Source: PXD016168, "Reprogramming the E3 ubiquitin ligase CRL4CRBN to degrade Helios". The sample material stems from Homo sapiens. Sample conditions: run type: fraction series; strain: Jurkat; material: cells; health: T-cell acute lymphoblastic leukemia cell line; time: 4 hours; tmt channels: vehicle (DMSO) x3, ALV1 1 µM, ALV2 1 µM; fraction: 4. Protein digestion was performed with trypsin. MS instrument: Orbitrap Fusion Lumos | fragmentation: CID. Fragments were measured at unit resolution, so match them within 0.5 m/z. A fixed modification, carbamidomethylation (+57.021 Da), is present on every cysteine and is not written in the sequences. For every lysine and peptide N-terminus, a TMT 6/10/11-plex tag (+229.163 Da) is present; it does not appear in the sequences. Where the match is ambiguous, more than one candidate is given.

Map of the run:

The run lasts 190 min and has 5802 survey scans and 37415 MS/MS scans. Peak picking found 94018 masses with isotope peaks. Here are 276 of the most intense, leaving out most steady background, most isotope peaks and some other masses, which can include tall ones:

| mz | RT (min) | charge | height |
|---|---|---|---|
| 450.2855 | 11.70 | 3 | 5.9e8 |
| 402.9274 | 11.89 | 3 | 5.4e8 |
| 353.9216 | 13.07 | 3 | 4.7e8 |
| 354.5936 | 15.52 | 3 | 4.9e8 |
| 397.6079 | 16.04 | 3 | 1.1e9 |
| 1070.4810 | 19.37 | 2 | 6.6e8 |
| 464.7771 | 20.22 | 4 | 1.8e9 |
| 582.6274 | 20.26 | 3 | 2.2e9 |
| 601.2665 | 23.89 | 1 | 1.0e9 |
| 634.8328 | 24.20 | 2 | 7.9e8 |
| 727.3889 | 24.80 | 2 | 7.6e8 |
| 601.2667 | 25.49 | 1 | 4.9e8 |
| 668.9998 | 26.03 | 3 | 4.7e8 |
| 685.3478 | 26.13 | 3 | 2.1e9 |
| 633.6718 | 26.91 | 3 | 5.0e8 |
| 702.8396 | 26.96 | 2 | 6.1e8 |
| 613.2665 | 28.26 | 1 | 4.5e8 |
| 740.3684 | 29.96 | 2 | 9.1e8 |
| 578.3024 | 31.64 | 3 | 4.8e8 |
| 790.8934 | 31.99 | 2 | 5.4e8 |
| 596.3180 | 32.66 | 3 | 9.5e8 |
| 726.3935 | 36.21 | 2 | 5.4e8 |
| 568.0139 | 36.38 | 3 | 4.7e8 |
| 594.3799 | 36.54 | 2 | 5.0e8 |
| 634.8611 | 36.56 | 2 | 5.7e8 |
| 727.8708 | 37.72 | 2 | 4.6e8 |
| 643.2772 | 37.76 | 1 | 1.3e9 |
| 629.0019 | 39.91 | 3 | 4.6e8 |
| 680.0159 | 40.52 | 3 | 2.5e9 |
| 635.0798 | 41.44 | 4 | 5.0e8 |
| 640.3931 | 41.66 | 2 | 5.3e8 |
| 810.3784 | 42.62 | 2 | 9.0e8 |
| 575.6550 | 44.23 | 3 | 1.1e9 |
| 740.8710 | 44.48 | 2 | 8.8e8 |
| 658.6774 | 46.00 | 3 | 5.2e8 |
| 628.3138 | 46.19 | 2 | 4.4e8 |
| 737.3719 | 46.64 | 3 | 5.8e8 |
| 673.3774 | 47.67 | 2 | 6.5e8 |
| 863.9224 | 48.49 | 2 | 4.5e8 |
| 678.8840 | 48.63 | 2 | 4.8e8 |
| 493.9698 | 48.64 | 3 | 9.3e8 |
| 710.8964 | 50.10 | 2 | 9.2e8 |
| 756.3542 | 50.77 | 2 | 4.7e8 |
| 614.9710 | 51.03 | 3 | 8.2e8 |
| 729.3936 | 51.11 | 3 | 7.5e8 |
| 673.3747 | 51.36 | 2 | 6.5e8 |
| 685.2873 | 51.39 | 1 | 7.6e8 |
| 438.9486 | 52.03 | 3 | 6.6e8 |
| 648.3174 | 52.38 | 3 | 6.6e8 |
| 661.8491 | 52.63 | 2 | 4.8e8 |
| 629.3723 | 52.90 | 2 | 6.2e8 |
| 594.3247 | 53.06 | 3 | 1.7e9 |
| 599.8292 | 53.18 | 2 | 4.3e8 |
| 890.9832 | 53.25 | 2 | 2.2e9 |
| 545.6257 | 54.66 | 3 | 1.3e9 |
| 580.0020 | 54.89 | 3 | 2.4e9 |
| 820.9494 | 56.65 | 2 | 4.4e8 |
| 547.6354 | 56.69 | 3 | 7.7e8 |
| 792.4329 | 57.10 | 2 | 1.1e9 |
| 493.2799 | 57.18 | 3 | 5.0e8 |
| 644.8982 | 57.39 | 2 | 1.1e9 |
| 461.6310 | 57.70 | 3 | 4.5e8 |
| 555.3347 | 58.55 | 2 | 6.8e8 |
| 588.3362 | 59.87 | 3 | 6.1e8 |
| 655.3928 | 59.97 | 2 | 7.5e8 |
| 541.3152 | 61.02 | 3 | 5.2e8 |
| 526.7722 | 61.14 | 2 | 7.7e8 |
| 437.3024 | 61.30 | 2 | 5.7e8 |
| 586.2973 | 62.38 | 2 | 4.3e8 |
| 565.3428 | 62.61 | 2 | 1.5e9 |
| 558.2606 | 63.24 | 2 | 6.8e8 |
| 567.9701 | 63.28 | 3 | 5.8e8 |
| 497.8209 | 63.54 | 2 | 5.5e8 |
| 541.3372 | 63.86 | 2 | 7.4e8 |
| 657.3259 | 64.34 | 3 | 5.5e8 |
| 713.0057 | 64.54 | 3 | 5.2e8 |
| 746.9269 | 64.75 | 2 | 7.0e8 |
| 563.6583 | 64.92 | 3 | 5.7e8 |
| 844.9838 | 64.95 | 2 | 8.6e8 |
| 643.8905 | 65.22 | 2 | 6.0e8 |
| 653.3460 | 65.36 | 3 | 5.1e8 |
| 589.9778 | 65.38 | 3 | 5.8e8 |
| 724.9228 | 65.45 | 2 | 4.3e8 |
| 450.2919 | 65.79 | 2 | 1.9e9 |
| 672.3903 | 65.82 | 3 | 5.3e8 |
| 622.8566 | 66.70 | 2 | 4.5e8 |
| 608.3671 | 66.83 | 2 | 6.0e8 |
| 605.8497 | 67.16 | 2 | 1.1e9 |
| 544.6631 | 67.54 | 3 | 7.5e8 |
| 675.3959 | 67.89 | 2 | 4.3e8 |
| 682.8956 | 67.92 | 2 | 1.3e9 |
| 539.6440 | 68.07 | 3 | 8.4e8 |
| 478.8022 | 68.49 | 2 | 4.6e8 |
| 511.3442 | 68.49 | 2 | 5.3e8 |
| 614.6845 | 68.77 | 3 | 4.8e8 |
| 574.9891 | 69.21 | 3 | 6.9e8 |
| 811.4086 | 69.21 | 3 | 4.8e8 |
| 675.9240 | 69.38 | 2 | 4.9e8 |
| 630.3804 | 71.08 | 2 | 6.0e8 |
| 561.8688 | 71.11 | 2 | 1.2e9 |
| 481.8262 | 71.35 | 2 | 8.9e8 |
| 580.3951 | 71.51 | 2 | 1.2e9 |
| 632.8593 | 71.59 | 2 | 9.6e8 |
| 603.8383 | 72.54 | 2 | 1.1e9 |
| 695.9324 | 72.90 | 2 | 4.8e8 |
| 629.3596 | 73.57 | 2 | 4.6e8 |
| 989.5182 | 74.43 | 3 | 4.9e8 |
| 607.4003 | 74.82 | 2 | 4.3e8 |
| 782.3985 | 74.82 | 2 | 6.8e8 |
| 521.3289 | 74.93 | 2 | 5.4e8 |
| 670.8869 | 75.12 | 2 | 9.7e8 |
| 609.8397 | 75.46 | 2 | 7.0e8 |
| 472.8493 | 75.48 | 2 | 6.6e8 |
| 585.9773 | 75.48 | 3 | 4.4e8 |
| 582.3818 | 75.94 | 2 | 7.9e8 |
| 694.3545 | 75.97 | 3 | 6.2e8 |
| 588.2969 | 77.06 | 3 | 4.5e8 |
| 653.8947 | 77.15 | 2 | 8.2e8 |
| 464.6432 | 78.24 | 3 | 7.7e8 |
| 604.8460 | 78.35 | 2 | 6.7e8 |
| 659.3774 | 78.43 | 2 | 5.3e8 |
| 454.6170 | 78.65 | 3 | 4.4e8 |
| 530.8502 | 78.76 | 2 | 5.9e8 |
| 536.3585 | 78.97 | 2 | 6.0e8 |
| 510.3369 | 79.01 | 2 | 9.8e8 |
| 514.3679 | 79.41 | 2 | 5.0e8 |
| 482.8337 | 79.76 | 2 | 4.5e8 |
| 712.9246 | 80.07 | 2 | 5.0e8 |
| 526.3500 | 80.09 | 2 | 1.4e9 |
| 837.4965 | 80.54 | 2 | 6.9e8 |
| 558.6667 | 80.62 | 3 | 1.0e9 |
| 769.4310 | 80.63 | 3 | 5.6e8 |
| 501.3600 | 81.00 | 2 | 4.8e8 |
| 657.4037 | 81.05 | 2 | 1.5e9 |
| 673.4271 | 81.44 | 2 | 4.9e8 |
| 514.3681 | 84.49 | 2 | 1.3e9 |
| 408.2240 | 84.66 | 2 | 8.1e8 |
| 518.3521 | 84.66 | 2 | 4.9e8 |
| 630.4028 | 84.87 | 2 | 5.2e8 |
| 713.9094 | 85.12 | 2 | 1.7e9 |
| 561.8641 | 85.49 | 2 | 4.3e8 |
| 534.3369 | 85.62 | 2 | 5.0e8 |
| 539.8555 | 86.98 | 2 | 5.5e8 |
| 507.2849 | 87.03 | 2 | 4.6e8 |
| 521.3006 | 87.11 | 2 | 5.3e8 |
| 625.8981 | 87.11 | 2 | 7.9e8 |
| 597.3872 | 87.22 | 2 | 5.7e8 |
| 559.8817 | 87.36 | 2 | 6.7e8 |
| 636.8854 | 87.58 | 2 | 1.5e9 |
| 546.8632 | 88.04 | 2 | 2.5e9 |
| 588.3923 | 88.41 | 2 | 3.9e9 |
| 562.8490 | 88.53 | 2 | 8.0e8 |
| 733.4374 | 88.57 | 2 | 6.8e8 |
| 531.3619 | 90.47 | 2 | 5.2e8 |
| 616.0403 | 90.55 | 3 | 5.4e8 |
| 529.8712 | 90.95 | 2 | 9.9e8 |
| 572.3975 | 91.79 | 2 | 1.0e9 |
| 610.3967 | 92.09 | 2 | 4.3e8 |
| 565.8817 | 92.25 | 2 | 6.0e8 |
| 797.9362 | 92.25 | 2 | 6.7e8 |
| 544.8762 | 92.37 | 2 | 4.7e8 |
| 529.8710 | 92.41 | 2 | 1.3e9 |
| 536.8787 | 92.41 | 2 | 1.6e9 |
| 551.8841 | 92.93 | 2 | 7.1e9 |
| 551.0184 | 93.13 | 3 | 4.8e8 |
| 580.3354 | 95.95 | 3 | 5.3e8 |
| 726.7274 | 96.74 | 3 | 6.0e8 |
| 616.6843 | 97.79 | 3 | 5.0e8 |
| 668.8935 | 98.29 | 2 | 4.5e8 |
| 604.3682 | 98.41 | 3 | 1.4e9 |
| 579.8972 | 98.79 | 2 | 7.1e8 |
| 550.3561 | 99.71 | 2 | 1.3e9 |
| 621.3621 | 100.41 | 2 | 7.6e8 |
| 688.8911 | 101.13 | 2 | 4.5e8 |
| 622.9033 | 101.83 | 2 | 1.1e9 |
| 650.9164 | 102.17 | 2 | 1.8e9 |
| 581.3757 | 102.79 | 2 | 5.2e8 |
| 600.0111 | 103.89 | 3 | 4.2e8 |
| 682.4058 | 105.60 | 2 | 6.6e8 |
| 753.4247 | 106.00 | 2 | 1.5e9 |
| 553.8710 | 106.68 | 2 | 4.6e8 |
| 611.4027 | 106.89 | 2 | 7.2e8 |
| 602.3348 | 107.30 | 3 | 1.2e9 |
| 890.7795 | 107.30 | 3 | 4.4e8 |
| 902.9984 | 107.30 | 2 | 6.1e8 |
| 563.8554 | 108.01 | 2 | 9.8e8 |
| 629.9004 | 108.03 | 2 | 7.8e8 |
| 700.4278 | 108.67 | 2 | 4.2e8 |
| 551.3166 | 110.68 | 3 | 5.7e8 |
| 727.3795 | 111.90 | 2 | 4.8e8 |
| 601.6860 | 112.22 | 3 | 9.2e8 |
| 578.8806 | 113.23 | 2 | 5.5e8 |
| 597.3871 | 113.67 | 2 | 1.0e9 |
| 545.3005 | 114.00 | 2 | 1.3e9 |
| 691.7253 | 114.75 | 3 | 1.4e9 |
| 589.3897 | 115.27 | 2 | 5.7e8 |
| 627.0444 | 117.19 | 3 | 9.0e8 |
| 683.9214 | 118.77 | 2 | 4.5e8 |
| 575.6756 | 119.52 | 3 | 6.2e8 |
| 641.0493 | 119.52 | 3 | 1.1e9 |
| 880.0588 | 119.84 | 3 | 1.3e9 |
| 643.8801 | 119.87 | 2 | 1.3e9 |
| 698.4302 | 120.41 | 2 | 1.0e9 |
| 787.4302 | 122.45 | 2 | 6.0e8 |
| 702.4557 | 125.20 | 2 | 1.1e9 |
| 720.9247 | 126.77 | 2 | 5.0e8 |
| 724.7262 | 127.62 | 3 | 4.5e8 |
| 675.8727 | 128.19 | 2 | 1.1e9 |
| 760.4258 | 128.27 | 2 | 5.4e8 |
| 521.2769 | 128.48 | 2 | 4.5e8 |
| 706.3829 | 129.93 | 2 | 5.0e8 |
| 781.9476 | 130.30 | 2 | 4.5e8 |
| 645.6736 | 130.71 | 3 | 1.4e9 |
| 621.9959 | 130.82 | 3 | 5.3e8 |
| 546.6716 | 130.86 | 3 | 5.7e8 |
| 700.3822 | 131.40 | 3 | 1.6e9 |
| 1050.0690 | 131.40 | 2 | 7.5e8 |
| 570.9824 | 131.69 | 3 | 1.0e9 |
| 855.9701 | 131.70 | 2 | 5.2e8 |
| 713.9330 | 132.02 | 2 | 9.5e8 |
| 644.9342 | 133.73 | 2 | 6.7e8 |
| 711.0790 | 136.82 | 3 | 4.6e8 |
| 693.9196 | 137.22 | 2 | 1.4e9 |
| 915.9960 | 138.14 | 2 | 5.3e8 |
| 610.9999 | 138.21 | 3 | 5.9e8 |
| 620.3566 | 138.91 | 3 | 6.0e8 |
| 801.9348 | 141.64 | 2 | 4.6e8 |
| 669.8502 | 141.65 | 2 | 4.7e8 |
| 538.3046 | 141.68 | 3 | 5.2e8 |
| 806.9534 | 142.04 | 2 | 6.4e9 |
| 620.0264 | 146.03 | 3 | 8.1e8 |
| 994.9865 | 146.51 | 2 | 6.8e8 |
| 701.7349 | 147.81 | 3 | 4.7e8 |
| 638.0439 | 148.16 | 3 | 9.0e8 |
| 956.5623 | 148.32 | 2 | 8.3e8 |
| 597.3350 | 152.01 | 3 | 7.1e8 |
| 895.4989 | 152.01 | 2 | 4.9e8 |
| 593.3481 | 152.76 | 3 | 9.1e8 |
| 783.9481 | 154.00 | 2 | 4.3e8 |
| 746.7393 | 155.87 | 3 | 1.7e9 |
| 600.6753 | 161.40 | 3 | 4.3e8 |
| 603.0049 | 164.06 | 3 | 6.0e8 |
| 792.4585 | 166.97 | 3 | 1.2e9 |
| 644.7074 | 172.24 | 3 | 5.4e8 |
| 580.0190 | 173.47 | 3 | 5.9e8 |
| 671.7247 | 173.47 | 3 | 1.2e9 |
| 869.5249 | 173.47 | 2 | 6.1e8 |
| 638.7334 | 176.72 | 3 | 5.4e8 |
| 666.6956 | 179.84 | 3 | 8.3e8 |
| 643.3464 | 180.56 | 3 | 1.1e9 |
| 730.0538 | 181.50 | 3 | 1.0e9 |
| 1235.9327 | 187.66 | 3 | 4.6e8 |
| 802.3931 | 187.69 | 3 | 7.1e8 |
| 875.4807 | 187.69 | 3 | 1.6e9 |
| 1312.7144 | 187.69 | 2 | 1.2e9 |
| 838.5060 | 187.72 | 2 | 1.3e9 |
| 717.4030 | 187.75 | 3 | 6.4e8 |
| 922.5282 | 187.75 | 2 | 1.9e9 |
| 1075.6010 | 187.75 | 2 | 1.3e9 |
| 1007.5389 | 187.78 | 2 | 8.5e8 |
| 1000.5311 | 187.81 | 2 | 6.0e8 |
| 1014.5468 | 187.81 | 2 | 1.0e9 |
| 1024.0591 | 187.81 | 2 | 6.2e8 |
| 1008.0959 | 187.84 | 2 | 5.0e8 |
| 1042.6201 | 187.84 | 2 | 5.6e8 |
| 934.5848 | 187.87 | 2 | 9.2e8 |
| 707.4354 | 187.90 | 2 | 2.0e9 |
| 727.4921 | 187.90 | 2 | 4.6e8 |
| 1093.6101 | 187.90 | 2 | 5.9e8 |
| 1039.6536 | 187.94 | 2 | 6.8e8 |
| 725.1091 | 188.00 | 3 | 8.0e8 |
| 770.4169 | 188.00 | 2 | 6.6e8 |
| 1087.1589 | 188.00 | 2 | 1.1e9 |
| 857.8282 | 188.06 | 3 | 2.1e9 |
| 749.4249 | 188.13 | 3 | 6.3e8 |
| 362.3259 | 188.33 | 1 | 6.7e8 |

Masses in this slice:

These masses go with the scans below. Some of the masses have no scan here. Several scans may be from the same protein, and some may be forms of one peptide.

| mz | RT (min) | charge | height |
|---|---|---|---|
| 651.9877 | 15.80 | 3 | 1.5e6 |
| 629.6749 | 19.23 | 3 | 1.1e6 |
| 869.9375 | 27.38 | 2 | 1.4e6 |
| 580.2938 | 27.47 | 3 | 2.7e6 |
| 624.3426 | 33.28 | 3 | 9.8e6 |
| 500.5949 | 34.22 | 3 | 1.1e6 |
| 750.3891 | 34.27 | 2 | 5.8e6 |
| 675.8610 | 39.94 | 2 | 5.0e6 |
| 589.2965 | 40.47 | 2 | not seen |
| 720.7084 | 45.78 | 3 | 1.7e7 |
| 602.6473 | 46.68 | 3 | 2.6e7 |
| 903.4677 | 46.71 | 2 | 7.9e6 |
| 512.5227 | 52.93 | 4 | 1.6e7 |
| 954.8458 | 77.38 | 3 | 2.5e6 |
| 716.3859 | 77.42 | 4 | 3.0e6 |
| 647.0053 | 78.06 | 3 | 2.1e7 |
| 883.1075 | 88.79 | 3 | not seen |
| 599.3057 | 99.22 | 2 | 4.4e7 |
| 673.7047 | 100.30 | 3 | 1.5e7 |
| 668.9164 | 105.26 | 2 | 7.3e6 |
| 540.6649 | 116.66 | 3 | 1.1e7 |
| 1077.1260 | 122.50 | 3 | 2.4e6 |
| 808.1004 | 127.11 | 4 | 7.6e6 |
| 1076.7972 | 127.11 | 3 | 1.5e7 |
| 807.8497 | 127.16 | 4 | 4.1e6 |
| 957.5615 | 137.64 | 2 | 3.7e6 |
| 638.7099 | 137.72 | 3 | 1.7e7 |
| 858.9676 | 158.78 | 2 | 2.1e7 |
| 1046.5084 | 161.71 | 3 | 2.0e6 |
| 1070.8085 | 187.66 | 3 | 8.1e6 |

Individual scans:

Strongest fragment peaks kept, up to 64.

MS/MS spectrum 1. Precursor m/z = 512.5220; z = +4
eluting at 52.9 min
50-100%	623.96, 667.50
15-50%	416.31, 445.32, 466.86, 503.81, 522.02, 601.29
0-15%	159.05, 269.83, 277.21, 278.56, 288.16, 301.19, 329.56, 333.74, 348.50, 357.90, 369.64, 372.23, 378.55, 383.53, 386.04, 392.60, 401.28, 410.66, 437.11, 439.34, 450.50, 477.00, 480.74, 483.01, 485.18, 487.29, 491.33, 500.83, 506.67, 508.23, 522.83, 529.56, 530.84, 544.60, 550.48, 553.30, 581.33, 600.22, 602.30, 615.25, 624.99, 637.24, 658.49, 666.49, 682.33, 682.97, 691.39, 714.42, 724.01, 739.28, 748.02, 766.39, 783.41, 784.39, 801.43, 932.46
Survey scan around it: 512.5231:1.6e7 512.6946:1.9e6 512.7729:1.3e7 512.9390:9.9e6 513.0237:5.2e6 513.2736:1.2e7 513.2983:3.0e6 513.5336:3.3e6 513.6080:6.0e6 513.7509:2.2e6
Peak identities: immonium W at 159.05; y2 at 288.16; y5++ at 333.74; b4++ at 357.90; y3 at 416.31; y10+++ at 445.32; y7++ at 466.86; y11+++ at 483.01; b2 at 487.29; y8-H2O++ at 522.02; y8++ at 530.84; y4 at 553.30; b3 at 601.29; b3 M+1 at 602.30; y9++ at 623.96; y10-H2O++ at 658.49; y10++ at 667.50; b9++ at 691.39; b4 at 714.42; y11++ at 724.01; b10++ at 748.02; b5-H2O at 783.41; b5 at 801.43; y7 at 932.46
What it could be:
#1 QENLSWQHELHQLR [0.99]

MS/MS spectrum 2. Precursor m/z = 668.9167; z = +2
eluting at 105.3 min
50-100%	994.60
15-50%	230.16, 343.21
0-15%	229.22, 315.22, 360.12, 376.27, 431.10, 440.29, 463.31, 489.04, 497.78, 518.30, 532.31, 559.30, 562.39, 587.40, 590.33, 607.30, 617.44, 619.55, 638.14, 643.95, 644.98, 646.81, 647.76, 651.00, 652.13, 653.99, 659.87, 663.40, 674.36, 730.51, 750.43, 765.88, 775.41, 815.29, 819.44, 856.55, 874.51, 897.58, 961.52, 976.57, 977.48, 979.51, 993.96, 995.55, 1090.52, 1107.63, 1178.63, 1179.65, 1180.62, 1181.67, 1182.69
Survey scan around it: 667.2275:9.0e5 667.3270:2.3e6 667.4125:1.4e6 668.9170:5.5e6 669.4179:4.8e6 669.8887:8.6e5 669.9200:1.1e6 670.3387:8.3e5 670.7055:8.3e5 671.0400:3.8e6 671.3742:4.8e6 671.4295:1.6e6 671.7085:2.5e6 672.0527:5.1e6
Peak identities: a1 at 315.22; b1 at 343.21; y1 at 376.27; b2 at 440.29; y2 at 463.31; y7++ at 497.78; y3 at 562.39; b3 at 587.40; parent-H2O++ at 659.87; y4 at 663.40; b4 at 674.36; y5 at 750.43; b5 at 775.41; b6-H2O at 856.55; b6 at 874.51; y6 at 897.58; b7 at 961.52; y7-H2O at 976.57; y7 at 994.60; y7 M+1 at 995.55
What it could be:
#1 LPFSTVSK [0.99]

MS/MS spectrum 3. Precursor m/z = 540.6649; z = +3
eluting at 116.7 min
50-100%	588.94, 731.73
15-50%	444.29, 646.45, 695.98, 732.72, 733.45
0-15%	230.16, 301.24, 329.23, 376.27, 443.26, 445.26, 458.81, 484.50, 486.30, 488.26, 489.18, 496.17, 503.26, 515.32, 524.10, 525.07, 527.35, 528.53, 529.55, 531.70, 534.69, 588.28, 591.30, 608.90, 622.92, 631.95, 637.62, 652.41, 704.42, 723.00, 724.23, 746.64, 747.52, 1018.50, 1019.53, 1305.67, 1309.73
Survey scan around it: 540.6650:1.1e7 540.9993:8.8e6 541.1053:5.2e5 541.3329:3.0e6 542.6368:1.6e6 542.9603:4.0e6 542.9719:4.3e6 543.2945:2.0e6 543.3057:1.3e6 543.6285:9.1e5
Peak identities: none made
What it could be: unknown

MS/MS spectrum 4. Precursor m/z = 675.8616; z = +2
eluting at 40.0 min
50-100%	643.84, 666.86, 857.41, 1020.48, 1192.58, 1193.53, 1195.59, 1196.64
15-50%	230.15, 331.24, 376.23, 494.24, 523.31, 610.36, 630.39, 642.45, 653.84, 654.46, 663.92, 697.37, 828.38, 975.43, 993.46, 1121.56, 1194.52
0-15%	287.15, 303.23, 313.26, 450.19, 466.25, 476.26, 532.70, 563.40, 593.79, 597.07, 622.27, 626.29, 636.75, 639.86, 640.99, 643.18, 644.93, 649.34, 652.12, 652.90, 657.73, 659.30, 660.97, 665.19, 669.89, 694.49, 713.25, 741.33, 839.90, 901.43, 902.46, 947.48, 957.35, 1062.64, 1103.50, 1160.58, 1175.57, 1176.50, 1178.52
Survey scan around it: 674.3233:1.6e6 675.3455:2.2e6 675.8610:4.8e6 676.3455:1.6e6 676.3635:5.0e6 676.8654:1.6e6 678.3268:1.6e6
Peak identities: a1 at 303.23; b1 at 331.24; y1 at 376.23; a2 at 466.25; b2-H2O at 476.26; b2 at 494.24; y2 at 523.31; y3 at 610.36; a3 at 626.29; b3 at 654.46; parent-H2O++ at 666.86; y4 at 697.37; a4 at 713.25; b4 at 741.33; b5 at 828.38; y5 at 857.41; a6 at 947.48; b6-H2O at 957.35; b6 at 975.43; y6 at 1020.48
What it could be:
#1 TYCSSFK [0.99]

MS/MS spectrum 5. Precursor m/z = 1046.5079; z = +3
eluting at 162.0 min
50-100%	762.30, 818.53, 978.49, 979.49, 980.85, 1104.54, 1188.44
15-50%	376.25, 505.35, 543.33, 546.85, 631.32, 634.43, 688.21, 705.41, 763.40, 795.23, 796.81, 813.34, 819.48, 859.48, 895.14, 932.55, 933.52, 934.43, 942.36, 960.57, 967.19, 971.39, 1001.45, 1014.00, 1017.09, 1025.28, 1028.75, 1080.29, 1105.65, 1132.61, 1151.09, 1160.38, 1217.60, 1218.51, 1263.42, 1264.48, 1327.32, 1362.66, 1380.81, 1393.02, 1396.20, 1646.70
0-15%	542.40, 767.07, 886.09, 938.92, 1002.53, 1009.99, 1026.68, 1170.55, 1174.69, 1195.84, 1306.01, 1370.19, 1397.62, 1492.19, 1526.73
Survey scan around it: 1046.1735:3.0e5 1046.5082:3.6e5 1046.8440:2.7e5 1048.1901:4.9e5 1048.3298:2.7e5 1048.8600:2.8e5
Peak identities: y1 at 376.25; y2 at 505.35; b3 at 542.40; y3 at 634.43; b4 at 705.41; y4 at 762.30; y4 M+1 at 763.40; b12++ at 813.34; b5 at 818.53; b5 M+1 at 819.48; b13-H2O++ at 886.09; b13++ at 895.14; y6 at 932.55; y6 M+1 at 933.52; b14++ at 960.57; b6 at 978.49; b6 M+1 at 979.49; b15++ at 1017.09; y17++ at 1080.29; y8 at 1104.54; y8 M+1 at 1105.65; y18-H2O++ at 1151.09; y18++ at 1160.38; b19++ at 1188.44; y9 at 1217.60; y9 M+1 at 1218.51
What it could be:
#1 QALYLCPSTCSDYMLGDGIQEEK with an M+1 precursor [0.99]

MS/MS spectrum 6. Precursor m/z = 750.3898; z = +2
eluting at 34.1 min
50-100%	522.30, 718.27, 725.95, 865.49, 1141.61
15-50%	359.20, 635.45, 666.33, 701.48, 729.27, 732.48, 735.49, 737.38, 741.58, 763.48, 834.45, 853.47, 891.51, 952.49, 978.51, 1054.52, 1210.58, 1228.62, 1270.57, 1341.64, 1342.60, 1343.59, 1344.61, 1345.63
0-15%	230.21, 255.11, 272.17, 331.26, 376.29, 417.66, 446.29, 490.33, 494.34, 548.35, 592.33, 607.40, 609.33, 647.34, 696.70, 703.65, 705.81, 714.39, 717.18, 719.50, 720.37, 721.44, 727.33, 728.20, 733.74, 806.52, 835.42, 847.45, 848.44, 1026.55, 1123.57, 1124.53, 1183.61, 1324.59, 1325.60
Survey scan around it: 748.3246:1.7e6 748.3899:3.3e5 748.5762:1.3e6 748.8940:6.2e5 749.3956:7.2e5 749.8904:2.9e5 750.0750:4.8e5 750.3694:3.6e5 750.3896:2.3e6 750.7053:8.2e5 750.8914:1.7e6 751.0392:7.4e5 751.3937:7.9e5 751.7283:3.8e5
Peak identities: y2-NH3 at 255.11; y2 at 272.17; a1 at 331.26; y3 or b1 at 359.20; y4 at 446.29; a2 at 494.34; b2 at 522.30; y5-NH3 at 592.33; a3 at 607.40; y5 at 609.33; b3 at 635.45; y6 at 666.33; y7-NH3 at 720.37; a4 at 735.49; y7 at 737.38; parent-H2O++ at 741.58; b4 at 763.48; a5 at 806.52; b5 at 834.45; b5 M+1 at 835.42; y8-H2O at 847.45; y8-NH3 at 848.44; y8 at 865.49; b6 at 891.51; y9 at 978.51; a7 at 1026.55; b7 at 1054.52; b8-H2O or y10-H2O at 1123.57; y10 at 1141.61; b9-H2O at 1210.58; b9 at 1228.62; b10 at 1325.60
What it could be:
#1 EYIQAGYSSPR [0.99]

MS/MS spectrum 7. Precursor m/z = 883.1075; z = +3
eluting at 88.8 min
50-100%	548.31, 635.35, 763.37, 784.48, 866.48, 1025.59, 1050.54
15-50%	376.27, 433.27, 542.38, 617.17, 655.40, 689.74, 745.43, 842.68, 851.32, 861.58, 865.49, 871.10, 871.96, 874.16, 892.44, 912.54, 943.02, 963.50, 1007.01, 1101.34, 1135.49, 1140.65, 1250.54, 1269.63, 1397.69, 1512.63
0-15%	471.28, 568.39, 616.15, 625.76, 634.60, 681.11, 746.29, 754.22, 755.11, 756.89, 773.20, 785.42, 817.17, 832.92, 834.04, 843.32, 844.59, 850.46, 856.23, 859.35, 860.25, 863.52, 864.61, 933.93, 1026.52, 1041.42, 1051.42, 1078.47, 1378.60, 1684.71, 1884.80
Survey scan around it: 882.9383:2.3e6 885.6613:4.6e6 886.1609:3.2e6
Peak identities: y1 at 376.27; y2 at 433.27; b2 at 471.28; b3 at 542.38; y3 at 548.31; y9++ at 568.39; y10++ at 625.76; y4 at 635.35; b4 at 655.40; y11++ at 689.74; y5-H2O or y12-H2O++ at 745.43; y12++ at 754.22; b11++ at 756.89; y5 at 763.37; b5 at 784.48; b13-H2O++ at 834.04; b13++ at 843.32; y14-H2O++ at 859.35; y6 at 892.44; b6 at 912.54; b15-H2O++ at 933.93; b15++ at 943.02; y7 at 963.50; b16++ at 1007.01; b7 at 1025.59; b7 M+1 at 1026.52; b17++ at 1050.54; y8 at 1078.47; y9 at 1135.49; b8 at 1140.65; y10 at 1250.54; b9 at 1269.63; y11 at 1378.60; b10 at 1397.69; b11 at 1512.63; b13 at 1684.71; b15 at 1884.80
What it could be:
#1 QLALEQLDEQDGDAEQSN[Deamidated]GK [0.98]

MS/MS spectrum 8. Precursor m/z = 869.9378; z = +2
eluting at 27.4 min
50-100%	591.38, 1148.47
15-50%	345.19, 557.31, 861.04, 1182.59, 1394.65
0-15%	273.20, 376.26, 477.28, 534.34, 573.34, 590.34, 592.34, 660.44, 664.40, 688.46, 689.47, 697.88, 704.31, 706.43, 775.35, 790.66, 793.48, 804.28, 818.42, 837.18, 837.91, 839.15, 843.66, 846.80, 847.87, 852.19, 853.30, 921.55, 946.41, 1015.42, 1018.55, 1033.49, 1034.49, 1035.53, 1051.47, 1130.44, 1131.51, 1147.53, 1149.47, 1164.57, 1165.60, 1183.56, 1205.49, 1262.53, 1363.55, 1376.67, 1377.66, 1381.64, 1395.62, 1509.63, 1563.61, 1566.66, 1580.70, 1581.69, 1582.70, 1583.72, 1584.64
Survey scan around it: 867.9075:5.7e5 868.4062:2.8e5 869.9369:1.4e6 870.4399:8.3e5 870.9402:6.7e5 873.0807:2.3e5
Peak identities: b1 at 345.19; y1 at 376.26; y2 at 477.28; y3 at 534.34; b3 at 557.31; y4-H2O at 573.34; y4 at 591.38; y4 M+1 at 592.34; y11++ at 697.88; b4 at 704.31; y5 at 706.43; y6 at 793.48; b5 at 818.42; parent-H2O++ at 861.04; y7 at 921.55; b6 at 946.41; b7 at 1033.49; b7 M+1 at 1034.49; y8 at 1035.53; b8-H2O at 1130.44; b8-NH3 at 1131.51; b8 at 1148.47; b8 M+1 at 1149.47; y9-H2O at 1164.57; y9-NH3 at 1165.60; y9 at 1182.59; y9 M+1 at 1183.56; b9 at 1205.49; b10 at 1262.53; b11 at 1363.55; y11-H2O at 1376.67; y11 at 1394.65; y11 M+1 at 1395.62
What it could be:
#1 DPDFNQSN[Deamidated]GGTK [0.99]

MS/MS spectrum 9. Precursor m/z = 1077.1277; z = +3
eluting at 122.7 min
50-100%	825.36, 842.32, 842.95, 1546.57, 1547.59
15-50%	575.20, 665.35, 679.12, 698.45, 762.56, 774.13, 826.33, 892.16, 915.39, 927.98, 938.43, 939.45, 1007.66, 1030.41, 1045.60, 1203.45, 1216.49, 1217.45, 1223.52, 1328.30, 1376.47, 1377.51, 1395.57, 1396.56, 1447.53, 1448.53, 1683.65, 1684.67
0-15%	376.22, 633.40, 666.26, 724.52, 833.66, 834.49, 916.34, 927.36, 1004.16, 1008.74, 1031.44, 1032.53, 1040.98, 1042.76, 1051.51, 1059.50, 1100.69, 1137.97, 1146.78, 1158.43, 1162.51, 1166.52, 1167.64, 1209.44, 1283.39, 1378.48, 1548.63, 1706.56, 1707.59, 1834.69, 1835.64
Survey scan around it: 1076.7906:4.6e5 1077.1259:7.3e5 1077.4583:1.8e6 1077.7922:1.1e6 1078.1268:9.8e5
Peak identities: y1 at 376.22; b3 at 575.20; y3 at 665.35; y3 M+1 at 666.26; y10++ at 698.45; y11++ at 762.56; b11++ at 774.13; y4 at 825.36; y4 M+1 at 826.33; y12++ at 842.32; y13++ at 892.16; b6 at 915.39; y14++ at 927.36; y5 at 938.43; y5 M+1 at 939.45; b15++ at 1004.16; y15++ at 1007.66; b7 at 1030.41; b7 M+1 at 1031.44; y6 at 1051.51; y16++ at 1100.69; b18++ at 1146.78; y17++ at 1158.43; y7 at 1166.52; y7 M+1 at 1167.64; b19++ at 1203.45; b8 at 1216.49; b8 M+1 at 1217.45; y8 at 1223.52; b20++ at 1283.39; y20++ at 1328.30; b9 at 1376.47; b9 M+1 at 1377.51; y10 at 1395.57; y10 M+1 at 1396.56; b10 at 1447.53; b10 M+1 at 1448.53; b11 at 1546.57; y12 at 1683.65; y12 M+1 at 1684.67; b12 at 1706.56; b12 M+1 at 1707.59; b13 at 1834.69; b13 M+1 at 1835.64
What it could be:
#1 DDDPNEDWCAVCQN[Deamidated]GGDLLCCEK [0.95]

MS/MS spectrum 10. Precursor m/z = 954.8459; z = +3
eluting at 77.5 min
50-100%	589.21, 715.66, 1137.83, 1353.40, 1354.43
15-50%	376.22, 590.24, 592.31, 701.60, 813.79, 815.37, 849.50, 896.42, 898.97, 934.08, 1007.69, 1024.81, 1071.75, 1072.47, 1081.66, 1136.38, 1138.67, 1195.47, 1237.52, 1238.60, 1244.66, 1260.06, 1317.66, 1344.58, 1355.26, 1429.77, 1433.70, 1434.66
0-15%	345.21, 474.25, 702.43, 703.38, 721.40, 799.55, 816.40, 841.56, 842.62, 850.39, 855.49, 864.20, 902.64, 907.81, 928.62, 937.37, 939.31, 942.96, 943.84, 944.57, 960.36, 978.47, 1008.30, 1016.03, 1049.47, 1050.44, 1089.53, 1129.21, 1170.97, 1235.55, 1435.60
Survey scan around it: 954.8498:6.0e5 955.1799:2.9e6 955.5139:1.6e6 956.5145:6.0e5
Peak identities: b1 at 345.21; y1 at 376.22; b2 at 474.25; b3 at 589.21; b3 M+1 at 590.24; y3 at 592.31; b8++ at 715.66; y4 at 721.40; b10++ at 813.79; b5 at 815.37; y5 at 849.50; y5 M+1 at 850.39; b11++ at 864.20; y12++ at 896.42; b12-NH3++ or b12-H2O++ at 898.97; b13-H2O++ at 934.08; b13++ at 942.96; b6 at 944.57; y6 at 978.47; b14++ at 1007.69; y14++ at 1024.81; y7 at 1049.47; y7 M+1 at 1050.44; b15++ at 1071.75; b7 at 1072.47; y8 or b16++ at 1136.38; y16++ at 1137.83; y17++ at 1195.47; y9 at 1237.52; y18++ at 1260.06; b8 at 1429.77; y11 at 1433.70; y11 M+1 at 1434.66
What it could be:
#1 DEDLLEQKPVTSAEQESEK [0.99]

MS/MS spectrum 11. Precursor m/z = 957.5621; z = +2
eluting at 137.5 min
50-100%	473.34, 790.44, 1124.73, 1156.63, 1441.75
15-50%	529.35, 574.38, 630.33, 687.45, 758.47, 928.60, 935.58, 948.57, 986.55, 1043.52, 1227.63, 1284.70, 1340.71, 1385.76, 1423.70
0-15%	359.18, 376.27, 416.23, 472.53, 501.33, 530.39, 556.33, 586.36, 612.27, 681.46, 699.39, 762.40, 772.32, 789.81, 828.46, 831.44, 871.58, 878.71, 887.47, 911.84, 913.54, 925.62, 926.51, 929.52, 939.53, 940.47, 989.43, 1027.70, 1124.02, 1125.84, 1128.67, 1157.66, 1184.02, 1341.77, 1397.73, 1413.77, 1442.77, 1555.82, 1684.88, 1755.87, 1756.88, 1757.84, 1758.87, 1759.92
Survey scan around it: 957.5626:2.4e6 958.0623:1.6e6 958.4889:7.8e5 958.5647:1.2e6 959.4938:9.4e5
Peak identities: b1 at 359.18; y1 at 376.27; b2 at 416.23; y2 at 473.34; a3 at 501.33; b3 at 529.35; b3 M+1 at 530.39; y3-H2O at 556.33; y3 at 574.38; b4-H2O at 612.27; b4 at 630.33; y4 at 687.45; y5 at 758.47; a5 at 762.40; b5-H2O at 772.32; b5 at 790.44; y6 at 871.58; b6 at 887.47; y7 at 928.60; y7 M+1 at 929.52; parent-H2O++ at 948.57; b7 at 986.55; y8 at 1027.70; b8 at 1043.52; y9 at 1124.73; y9 M+1 at 1125.84; a9 at 1128.67; b9 at 1156.63; b9 M+1 at 1157.66; b10 at 1227.63; y10 at 1284.70; b11 at 1340.71; b11 M+1 at 1341.77; y11 at 1385.76; a12 at 1413.77; b12-H2O at 1423.70; b12 at 1441.75; b12 M+1 at 1442.77; y13 at 1555.82
What it could be:
#1 EGLTCPVGIALTPK [0.99]

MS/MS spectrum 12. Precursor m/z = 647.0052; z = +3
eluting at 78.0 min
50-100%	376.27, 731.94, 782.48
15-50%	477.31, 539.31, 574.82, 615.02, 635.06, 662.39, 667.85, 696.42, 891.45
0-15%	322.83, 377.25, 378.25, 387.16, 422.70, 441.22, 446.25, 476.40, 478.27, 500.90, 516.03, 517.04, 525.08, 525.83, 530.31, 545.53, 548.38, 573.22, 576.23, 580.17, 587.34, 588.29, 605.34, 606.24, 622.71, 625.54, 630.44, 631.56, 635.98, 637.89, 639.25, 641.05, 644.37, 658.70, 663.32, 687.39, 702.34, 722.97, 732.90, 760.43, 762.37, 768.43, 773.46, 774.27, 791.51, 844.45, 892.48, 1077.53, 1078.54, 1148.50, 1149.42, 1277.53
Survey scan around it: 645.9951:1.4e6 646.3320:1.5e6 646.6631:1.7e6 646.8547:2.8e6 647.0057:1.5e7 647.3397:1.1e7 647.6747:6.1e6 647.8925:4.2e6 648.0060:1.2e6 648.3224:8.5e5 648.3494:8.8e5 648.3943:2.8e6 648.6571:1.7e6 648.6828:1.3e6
Peak identities: y1 at 376.27; y1 M+1 at 377.25; y7-H2O++ at 422.70; y2 at 477.31; y2 M+1 at 478.27; y8-H2O++ at 516.03; y8++ at 525.08; y3-H2O or b7-H2O++ at 530.31; b7++ at 539.31; y3 at 548.38; b8++ at 574.82; b3 at 576.23; y4-H2O at 587.34; y4-H2O M+1 at 588.29; y4 at 605.34; y4 M+1 at 606.24; y5-H2O at 644.37; y5 at 662.39; b10++ at 667.85; b11-H2O++ at 687.39; b11++ at 696.42; b12++ or y12++ at 731.94; b5 at 762.37; y6-H2O or b13-H2O++ at 773.46; b13++ at 782.48; y6 at 791.51; y7-H2O at 844.45; b6 at 891.45; b6 M+1 at 892.48; b7 at 1077.53; b7 M+1 at 1078.54; b8 at 1148.50; b8 M+1 at 1149.42; b9 at 1277.53
What it could be:
#1 SCVSVEWAEGGATK [0.99]

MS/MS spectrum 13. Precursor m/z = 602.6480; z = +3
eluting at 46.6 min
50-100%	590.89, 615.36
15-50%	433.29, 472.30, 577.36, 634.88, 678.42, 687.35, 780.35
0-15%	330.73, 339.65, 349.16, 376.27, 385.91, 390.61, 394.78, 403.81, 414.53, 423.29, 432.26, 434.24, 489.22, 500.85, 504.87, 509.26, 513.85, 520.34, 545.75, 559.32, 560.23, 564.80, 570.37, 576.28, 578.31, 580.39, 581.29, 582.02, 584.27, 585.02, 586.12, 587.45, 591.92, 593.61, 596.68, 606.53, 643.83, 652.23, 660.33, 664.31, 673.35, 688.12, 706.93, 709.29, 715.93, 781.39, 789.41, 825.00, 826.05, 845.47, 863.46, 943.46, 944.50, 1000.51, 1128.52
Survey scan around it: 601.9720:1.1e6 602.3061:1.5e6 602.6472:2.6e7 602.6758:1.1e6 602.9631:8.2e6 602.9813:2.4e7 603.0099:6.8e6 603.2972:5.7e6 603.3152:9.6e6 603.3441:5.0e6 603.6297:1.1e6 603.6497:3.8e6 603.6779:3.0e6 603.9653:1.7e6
Peak identities: y1 at 376.27; y7++ at 432.26; y2 at 433.29; y2 M+1 at 434.24; b6++ at 472.30; b7++ at 500.85; y8++ at 513.85; y3 at 520.34; y4-H2O at 559.32; y4-H2O M+1 at 560.23; b8++ at 564.80; y4 at 577.36; y4 M+1 at 578.31; parent-H2O+++ at 596.68; b9++ at 615.36; b10-H2O++ at 634.88; b10++ at 643.83; y5 at 678.42; b11++ at 687.35; b12-H2O++ at 706.93; b4 at 709.29; b12++ at 715.93; b5 at 780.35; b5 M+1 at 781.39; y7-H2O at 845.47; y7 at 863.46; b6 at 943.46; b6 M+1 at 944.50; b7 at 1000.51; b8 at 1128.52
What it could be:
#1 ATCFAYGQTGSGK [0.99]

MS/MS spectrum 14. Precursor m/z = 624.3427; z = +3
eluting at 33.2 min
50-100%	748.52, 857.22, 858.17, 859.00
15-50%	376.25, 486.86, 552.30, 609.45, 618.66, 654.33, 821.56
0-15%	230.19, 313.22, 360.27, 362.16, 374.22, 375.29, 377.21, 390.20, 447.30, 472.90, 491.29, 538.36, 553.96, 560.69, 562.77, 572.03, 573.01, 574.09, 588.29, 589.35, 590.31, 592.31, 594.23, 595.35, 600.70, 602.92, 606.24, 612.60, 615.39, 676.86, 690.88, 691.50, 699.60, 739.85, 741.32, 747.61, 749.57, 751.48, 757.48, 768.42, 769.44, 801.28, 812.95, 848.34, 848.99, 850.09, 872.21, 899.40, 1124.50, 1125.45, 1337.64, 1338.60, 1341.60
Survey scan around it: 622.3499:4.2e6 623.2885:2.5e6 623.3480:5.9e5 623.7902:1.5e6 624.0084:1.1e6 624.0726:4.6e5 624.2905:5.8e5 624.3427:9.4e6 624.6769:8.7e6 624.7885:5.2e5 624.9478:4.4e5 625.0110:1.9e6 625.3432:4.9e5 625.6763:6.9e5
Peak identities: a1 at 362.16; b2++ at 374.22; y1 at 376.25; y1 M+1 at 377.21; b1 at 390.20; b4++ at 486.86; y2 at 491.29; b5++ at 552.30; y7++ at 562.77; b6++ at 609.45; parent-H2O+++ at 618.66; y3 at 654.33; b7++ at 690.88; y8++ at 741.32; b8++ at 748.52; y4 at 768.42; y4 M+1 at 769.44; y5 at 899.40; y7 at 1124.50; y7 M+1 at 1125.45
What it could be:
#1 CKPQMNYDK [0.99]

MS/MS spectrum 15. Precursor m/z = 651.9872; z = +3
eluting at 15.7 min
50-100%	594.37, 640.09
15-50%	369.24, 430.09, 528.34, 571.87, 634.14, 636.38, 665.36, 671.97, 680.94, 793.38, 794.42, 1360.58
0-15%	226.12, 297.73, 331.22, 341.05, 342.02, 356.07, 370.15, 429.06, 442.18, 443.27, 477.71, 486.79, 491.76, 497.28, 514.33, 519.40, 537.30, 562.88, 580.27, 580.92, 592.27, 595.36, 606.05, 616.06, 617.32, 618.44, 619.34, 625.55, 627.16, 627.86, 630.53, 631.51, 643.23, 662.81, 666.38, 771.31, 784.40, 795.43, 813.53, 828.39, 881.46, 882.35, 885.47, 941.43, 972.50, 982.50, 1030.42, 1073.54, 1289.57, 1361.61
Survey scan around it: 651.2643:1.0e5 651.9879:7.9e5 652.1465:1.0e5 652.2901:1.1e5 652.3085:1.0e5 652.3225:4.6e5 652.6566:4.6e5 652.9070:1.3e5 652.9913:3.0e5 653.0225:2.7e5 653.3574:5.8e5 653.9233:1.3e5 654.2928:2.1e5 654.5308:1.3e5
Peak identities: y5++ at 297.73; b1 at 331.22; y3 at 369.24; y3 M+1 at 370.15; b9-H2O++ at 477.71; b9++ at 486.79; y9++ at 491.76; y4 at 497.28; b10-H2O++ at 528.34; b10++ at 537.30; b11-H2O++ at 571.87; b11++ at 580.92; y12++ at 592.27; y5 at 594.37; y5 M+1 at 595.36; b12-H2O++ at 636.38; y6 at 665.36; y6 M+1 at 666.38; b13-H2O++ at 671.97; b13++ at 680.94; b6 at 771.31; b15-H2O++ at 784.40; b15++ at 793.38; y7 at 794.42; y7 M+1 at 795.43; b7 at 828.39; y8 at 881.46; y8 M+1 at 882.35; b8 at 885.47; b9 at 972.50; y9 at 982.50; b10 at 1073.54; b12 at 1289.57; b13 at 1360.58; b13 M+1 at 1361.61
What it could be:
#1 TPGNGDGGSTSEAPQPPR [0.99]

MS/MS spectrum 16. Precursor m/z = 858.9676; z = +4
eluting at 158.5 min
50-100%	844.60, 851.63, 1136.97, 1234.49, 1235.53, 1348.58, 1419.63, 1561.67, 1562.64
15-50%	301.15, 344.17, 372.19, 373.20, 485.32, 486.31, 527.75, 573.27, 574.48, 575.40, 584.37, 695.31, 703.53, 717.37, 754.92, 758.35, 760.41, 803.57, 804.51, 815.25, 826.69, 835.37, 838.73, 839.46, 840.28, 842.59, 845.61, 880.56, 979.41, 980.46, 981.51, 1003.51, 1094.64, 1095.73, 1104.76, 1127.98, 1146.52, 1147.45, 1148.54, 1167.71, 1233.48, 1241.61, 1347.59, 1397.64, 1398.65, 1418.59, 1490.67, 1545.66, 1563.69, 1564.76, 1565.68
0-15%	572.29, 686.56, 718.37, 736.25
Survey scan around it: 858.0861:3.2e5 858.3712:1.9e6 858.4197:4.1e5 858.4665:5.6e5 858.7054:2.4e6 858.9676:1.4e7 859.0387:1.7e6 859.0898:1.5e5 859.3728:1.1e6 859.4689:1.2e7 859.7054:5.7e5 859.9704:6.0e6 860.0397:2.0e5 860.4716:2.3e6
Peak identities: none made
What it could be: unidentified

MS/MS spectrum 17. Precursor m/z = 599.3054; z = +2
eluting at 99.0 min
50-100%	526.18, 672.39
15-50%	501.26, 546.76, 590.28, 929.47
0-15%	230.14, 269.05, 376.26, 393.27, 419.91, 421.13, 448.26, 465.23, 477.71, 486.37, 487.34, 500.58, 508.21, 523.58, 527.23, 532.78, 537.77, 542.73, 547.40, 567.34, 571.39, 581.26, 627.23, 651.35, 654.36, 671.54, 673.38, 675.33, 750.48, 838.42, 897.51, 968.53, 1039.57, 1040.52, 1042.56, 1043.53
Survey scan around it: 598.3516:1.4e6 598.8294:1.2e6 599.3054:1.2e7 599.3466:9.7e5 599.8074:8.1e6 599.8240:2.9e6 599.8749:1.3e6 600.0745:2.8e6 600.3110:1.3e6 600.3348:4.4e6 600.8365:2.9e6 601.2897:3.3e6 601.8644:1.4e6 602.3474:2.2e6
Peak identities: y2 at 269.05; y4 at 526.18; y4 M+1 at 527.23; b3 at 571.39; parent-H2O++ at 590.28; y5 at 627.23; b4 at 672.39; b4 M+1 at 673.38; b6 at 929.47
What it could be:
#1 DLLTPCYS [0.65]
#2 another sequence or form [0.35]

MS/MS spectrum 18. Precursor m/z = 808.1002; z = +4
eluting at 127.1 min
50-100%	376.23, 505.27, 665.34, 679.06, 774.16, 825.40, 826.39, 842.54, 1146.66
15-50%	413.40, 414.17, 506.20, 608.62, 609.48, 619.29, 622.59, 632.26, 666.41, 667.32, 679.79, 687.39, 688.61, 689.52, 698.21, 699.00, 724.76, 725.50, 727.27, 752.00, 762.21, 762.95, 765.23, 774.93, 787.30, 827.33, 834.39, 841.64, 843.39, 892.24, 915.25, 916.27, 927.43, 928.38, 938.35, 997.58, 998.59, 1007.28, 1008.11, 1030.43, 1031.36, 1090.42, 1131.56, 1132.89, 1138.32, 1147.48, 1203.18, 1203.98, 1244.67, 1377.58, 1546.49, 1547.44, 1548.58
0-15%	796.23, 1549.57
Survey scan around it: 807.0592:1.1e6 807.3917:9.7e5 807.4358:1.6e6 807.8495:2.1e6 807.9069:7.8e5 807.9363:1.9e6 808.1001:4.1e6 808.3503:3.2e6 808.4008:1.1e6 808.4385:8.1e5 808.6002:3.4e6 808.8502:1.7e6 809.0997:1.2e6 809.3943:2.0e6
Peak identities: y1 at 376.23; y4++ at 413.40; y2 at 505.27; y3 at 665.34; y10++ at 698.21; y11++ at 762.21; b11++ at 774.16; y4 at 825.40; y4 M+1 at 826.39; y12++ at 842.54; y13++ at 892.24; b6 at 915.25; y14++ at 927.43; y5 at 938.35; y15++ at 1007.28; b7 at 1030.43; b7 M+1 at 1031.36; b18++ at 1146.66; b19++ at 1203.18; y10-H2O at 1377.58; b11 at 1546.49
What it could be:
#1 DDDPNEDWCAVCQN[Deamidated]GGDLLCCEK [0.45]
#2 DDDPNEDWCAVCQNGGDLLCCEK with an M+1 precursor [0.30]
#3 DDDPN[Deamidated]EDWCAVCQNGGDLLCCEK [0.10]

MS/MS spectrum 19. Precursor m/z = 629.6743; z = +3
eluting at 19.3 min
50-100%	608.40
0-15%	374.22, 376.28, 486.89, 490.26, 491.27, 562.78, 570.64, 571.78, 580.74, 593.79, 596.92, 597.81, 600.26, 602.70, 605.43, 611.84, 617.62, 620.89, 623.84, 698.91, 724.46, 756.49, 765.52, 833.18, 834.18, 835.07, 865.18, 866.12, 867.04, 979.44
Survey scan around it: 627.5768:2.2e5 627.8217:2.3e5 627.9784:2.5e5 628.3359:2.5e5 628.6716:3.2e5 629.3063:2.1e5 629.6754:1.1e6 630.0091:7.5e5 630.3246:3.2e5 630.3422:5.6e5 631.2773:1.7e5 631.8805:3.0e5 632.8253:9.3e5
Peak identities: y1 at 376.28; b6-H2O++ at 608.40; b8++ at 756.49
What it could be:
#1 CKPQM[Oxidation]NYDK [0.98]

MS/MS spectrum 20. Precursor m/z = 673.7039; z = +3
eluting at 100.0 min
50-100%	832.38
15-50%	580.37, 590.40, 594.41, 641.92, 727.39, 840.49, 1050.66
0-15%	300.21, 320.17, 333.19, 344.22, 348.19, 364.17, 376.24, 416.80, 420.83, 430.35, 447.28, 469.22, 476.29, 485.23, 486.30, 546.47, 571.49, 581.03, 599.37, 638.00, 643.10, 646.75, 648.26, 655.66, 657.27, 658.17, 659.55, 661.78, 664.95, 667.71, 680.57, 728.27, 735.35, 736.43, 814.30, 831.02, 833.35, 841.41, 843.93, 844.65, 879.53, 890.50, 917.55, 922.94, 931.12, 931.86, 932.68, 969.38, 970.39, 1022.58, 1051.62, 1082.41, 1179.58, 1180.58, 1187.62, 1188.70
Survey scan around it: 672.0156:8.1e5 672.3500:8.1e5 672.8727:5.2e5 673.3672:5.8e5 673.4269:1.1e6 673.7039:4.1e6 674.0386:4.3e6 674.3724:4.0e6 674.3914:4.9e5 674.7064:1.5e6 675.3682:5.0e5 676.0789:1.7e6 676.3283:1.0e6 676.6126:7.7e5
Peak identities: y3 at 333.19; y7++ at 416.80; y8-H2O++ at 476.29; y8++ at 485.23; y10++ at 590.40; b8++ at 594.41; b3 at 599.37; y11++ at 646.75; y5 at 648.26; b4 at 727.39; b4 M+1 at 728.27; y6 at 735.35; y6 M+1 at 736.43; y7 at 832.38; y7 M+1 at 833.35; b5 at 840.49; b5 M+1 at 841.41; b12++ at 843.93; b13++ at 879.53; b14++ at 922.94; y8 at 969.38; y8 M+1 at 970.39; b7 at 1050.66; b7 M+1 at 1051.62; y10 at 1179.58; y10 M+1 at 1180.58; b8 at 1187.62; b8 M+1 at 1188.70
What it could be:
#1 QQLQLPLHPSWEASR [0.99]

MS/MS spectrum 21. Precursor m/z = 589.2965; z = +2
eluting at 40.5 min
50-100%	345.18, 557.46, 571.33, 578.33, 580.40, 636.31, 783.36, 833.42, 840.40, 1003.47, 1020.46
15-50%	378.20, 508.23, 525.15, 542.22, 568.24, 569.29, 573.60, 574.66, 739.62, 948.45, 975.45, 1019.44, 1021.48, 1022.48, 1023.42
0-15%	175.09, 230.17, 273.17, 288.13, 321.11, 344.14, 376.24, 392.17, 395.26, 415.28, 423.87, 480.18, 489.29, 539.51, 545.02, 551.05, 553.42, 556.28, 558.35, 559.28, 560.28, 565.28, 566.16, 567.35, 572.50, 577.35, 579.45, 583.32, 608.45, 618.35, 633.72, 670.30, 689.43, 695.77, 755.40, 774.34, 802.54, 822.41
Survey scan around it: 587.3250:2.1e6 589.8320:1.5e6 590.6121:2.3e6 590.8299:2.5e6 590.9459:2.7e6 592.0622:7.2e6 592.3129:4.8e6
Peak identities: y1 at 175.09; y2-NH3 at 321.11; b1 at 345.18; y3-NH3 at 378.20; y3 at 395.26; a2 at 480.18; b2 at 508.23; y4 at 542.22; parent-H2O++ at 580.40; a3 at 608.45; b3-H2O at 618.35; b3 at 636.31; y5 at 670.30; a4 at 755.40; b4 at 783.36; b5-H2O at 822.41; y6 at 833.42; b5 at 840.40; a6 at 975.45; b6 at 1003.47
What it could be:
#1 DYQFGYR [0.99]

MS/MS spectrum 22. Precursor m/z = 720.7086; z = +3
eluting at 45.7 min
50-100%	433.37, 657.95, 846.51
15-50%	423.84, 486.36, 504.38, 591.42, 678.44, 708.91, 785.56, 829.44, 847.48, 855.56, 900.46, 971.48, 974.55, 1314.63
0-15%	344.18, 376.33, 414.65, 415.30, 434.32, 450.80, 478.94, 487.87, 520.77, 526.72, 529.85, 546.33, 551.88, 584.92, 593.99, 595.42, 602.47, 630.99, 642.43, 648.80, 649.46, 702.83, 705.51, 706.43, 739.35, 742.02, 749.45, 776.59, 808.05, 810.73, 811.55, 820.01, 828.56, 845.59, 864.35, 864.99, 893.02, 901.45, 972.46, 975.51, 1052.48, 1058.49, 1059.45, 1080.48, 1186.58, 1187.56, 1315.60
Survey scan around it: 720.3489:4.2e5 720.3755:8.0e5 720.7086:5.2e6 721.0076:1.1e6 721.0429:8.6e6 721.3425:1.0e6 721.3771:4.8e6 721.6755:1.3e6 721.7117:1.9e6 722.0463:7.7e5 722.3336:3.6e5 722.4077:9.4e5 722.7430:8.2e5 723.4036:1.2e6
Peak identities: b1 at 344.18; y1 at 376.33; y7++ at 423.84; y2 at 433.37; y2 M+1 at 434.32; b6++ at 450.80; y3-H2O at 486.36; y8++ at 487.87; y3 at 504.38; b8-H2O++ at 520.77; b8++ at 529.85; b3 at 546.33; y9++ at 551.88; b9-H2O++ at 584.92; y4 at 591.42; b9++ at 593.99; y10++ at 595.42; y11++ at 630.99; b10-H2O++ at 648.80; b10++ at 657.95; y5 at 678.44; b12++ at 742.02; y6 at 749.45; b13++ at 785.56; y14++ at 808.05; b14-H2O++ at 820.01; y7-H2O at 828.56; y7 at 846.51; y7 M+1 at 847.48; b15-H2O++ at 855.56; b15++ at 864.35; b16++ at 893.02; b6 at 900.46; b6 M+1 at 901.45; b7 at 971.48; b7 M+1 at 972.46; y8 at 974.55; y8 M+1 at 975.51; b8 at 1058.49; b8 M+1 at 1059.45; b9 at 1186.58; b9 M+1 at 1187.56; b10 at 1314.63; b10 M+1 at 1315.60
What it could be:
#1 NSDPWAASQQPASSAGK [0.99]

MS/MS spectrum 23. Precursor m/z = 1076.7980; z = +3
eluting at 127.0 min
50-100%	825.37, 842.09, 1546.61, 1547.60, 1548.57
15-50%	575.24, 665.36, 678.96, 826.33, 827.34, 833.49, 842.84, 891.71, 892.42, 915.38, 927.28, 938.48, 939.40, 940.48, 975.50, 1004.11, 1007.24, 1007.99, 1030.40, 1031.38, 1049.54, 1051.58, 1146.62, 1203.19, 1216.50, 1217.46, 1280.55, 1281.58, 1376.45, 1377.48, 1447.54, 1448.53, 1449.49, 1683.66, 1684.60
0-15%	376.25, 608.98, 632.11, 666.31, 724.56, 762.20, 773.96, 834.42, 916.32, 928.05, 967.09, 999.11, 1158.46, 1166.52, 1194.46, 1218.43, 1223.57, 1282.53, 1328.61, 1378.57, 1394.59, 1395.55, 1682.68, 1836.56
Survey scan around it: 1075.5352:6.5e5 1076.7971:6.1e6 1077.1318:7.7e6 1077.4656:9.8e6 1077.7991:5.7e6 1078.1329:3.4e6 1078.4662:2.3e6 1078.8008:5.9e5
Compared with scan 9, this peptide measures about 0.99 Da lighter. Shared peaks include scan 9's y6, y7, y8, y11++, y12++, y13++, y14++ and y15++.
Peak identities: y1 at 376.25; b3 at 575.24; y3 at 665.36; y3 M+1 at 666.31; y11++ at 762.20; b11++ at 773.96; y4 at 825.37; y4 M+1 at 826.33; y12++ at 842.09; y13++ at 891.71; b6 at 915.38; b6 M+1 at 916.32; y14++ at 927.28; y5 at 938.48; y5 M+1 at 939.40; y15++ at 1007.24; b7 at 1030.40; b7 M+1 at 1031.38; y6 at 1051.58; y7 at 1166.52; b8 at 1216.50; b8 M+1 at 1217.46; y8 at 1223.57; y9 at 1280.55; b9 at 1376.45; y10 at 1394.59; b10 at 1447.54; b11 at 1546.61; y12 at 1682.68
What it could be:
#1 DDDPNEDWCAVCQNGGDLLCCEK [0.99]

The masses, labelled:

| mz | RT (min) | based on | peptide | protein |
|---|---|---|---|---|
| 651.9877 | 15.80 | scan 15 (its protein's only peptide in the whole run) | TPGNGDGGSTSEAPQPPR | MORF4L2 (rests on one peptide) |
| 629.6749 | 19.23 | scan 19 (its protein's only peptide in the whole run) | CKPQM[Oxidation]NYDK | ERF (or a close relative) (rests on one peptide) |
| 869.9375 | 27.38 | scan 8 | DPDFNQSN[Deamidated]GGTK | USP48 |
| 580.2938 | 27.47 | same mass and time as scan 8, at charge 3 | DPDFNQSN[Deamidated]GGTK | USP48 |
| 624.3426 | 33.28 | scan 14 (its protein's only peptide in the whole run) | CKPQMNYDK | ERF (or a close relative) (rests on one peptide) |
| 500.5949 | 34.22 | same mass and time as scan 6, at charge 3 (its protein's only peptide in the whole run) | EYIQAGYSSPR | JMJD4 (rests on one peptide) |
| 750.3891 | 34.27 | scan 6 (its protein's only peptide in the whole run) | EYIQAGYSSPR | JMJD4 (rests on one peptide) |
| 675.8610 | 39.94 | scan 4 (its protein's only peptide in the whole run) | TYCSSFK | BRF2 (rests on one peptide) |
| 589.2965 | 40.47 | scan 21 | DYQFGYR | LARP1 |
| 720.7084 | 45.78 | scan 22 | NSDPWAASQQPASSAGK | EPN2 |
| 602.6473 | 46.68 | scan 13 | ATCFAYGQTGSGK | KIF2C (or a close relative) |
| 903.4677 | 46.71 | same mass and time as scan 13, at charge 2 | ATCFAYGQTGSGK | KIF2C (or a close relative) |
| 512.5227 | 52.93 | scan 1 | QENLSWQHELHQLR | GOLGB1 |
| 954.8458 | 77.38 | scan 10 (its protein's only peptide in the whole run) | DEDLLEQKPVTSAEQESEK | ASXL2 (rests on one peptide) |
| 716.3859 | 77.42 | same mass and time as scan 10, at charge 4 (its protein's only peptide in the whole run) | DEDLLEQKPVTSAEQESEK | ASXL2 (rests on one peptide) |
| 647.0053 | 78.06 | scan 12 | SCVSVEWAEGGATK | KIF2C |
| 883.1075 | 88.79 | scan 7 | QLALEQLDEQDGDAEQSN[Deamidated]GK | USP48 |
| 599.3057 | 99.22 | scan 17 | DLLTPCYS (uncertain) | HEXB, if the peptide is right |
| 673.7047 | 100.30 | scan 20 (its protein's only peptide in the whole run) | QQLQLPLHPSWEASR | SRFBP1 (rests on one peptide) |
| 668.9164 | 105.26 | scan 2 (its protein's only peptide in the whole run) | LPFSTVSK | D2HGDH (rests on one peptide) |
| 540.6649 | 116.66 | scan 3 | no label | - |
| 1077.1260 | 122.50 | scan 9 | DDDPNEDWCAVCQN[Deamidated]GGDLLCCEK | TRIM33 |
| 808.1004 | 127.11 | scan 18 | DDDPNEDWCAVCQN[Deamidated]GGDLLCCEK (uncertain) | TRIM33 |
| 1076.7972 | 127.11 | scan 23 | DDDPNEDWCAVCQNGGDLLCCEK | TRIM33 |
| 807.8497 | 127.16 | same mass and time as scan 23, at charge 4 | DDDPNEDWCAVCQNGGDLLCCEK | TRIM33 |
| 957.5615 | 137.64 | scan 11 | EGLTCPVGIALTPK | TRIM32 |
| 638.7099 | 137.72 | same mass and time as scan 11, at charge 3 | EGLTCPVGIALTPK | TRIM32 |
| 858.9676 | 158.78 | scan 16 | no label | - |
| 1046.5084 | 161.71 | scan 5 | QALYLCPSTCSDYMLGDGIQEEK with an M+1 precursor | USP48 |
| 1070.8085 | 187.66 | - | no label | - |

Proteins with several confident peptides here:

- Scans 5, 7 and 8: 3 peptides of Ubiquitin carboxyl-terminal hydrolase 48 (USP48, Q86UV5). These scans cover residues 115-137, 604-623 and 904-915 of its 1035 residues.
- Scans 12 and 13: 2 peptides of Kinesin-like protein KIF2C (KIF2C, Q99661). These scans cover residues 39-52 and 342-354 of its 725 residues. 1 of the peptides could also come from a close relative.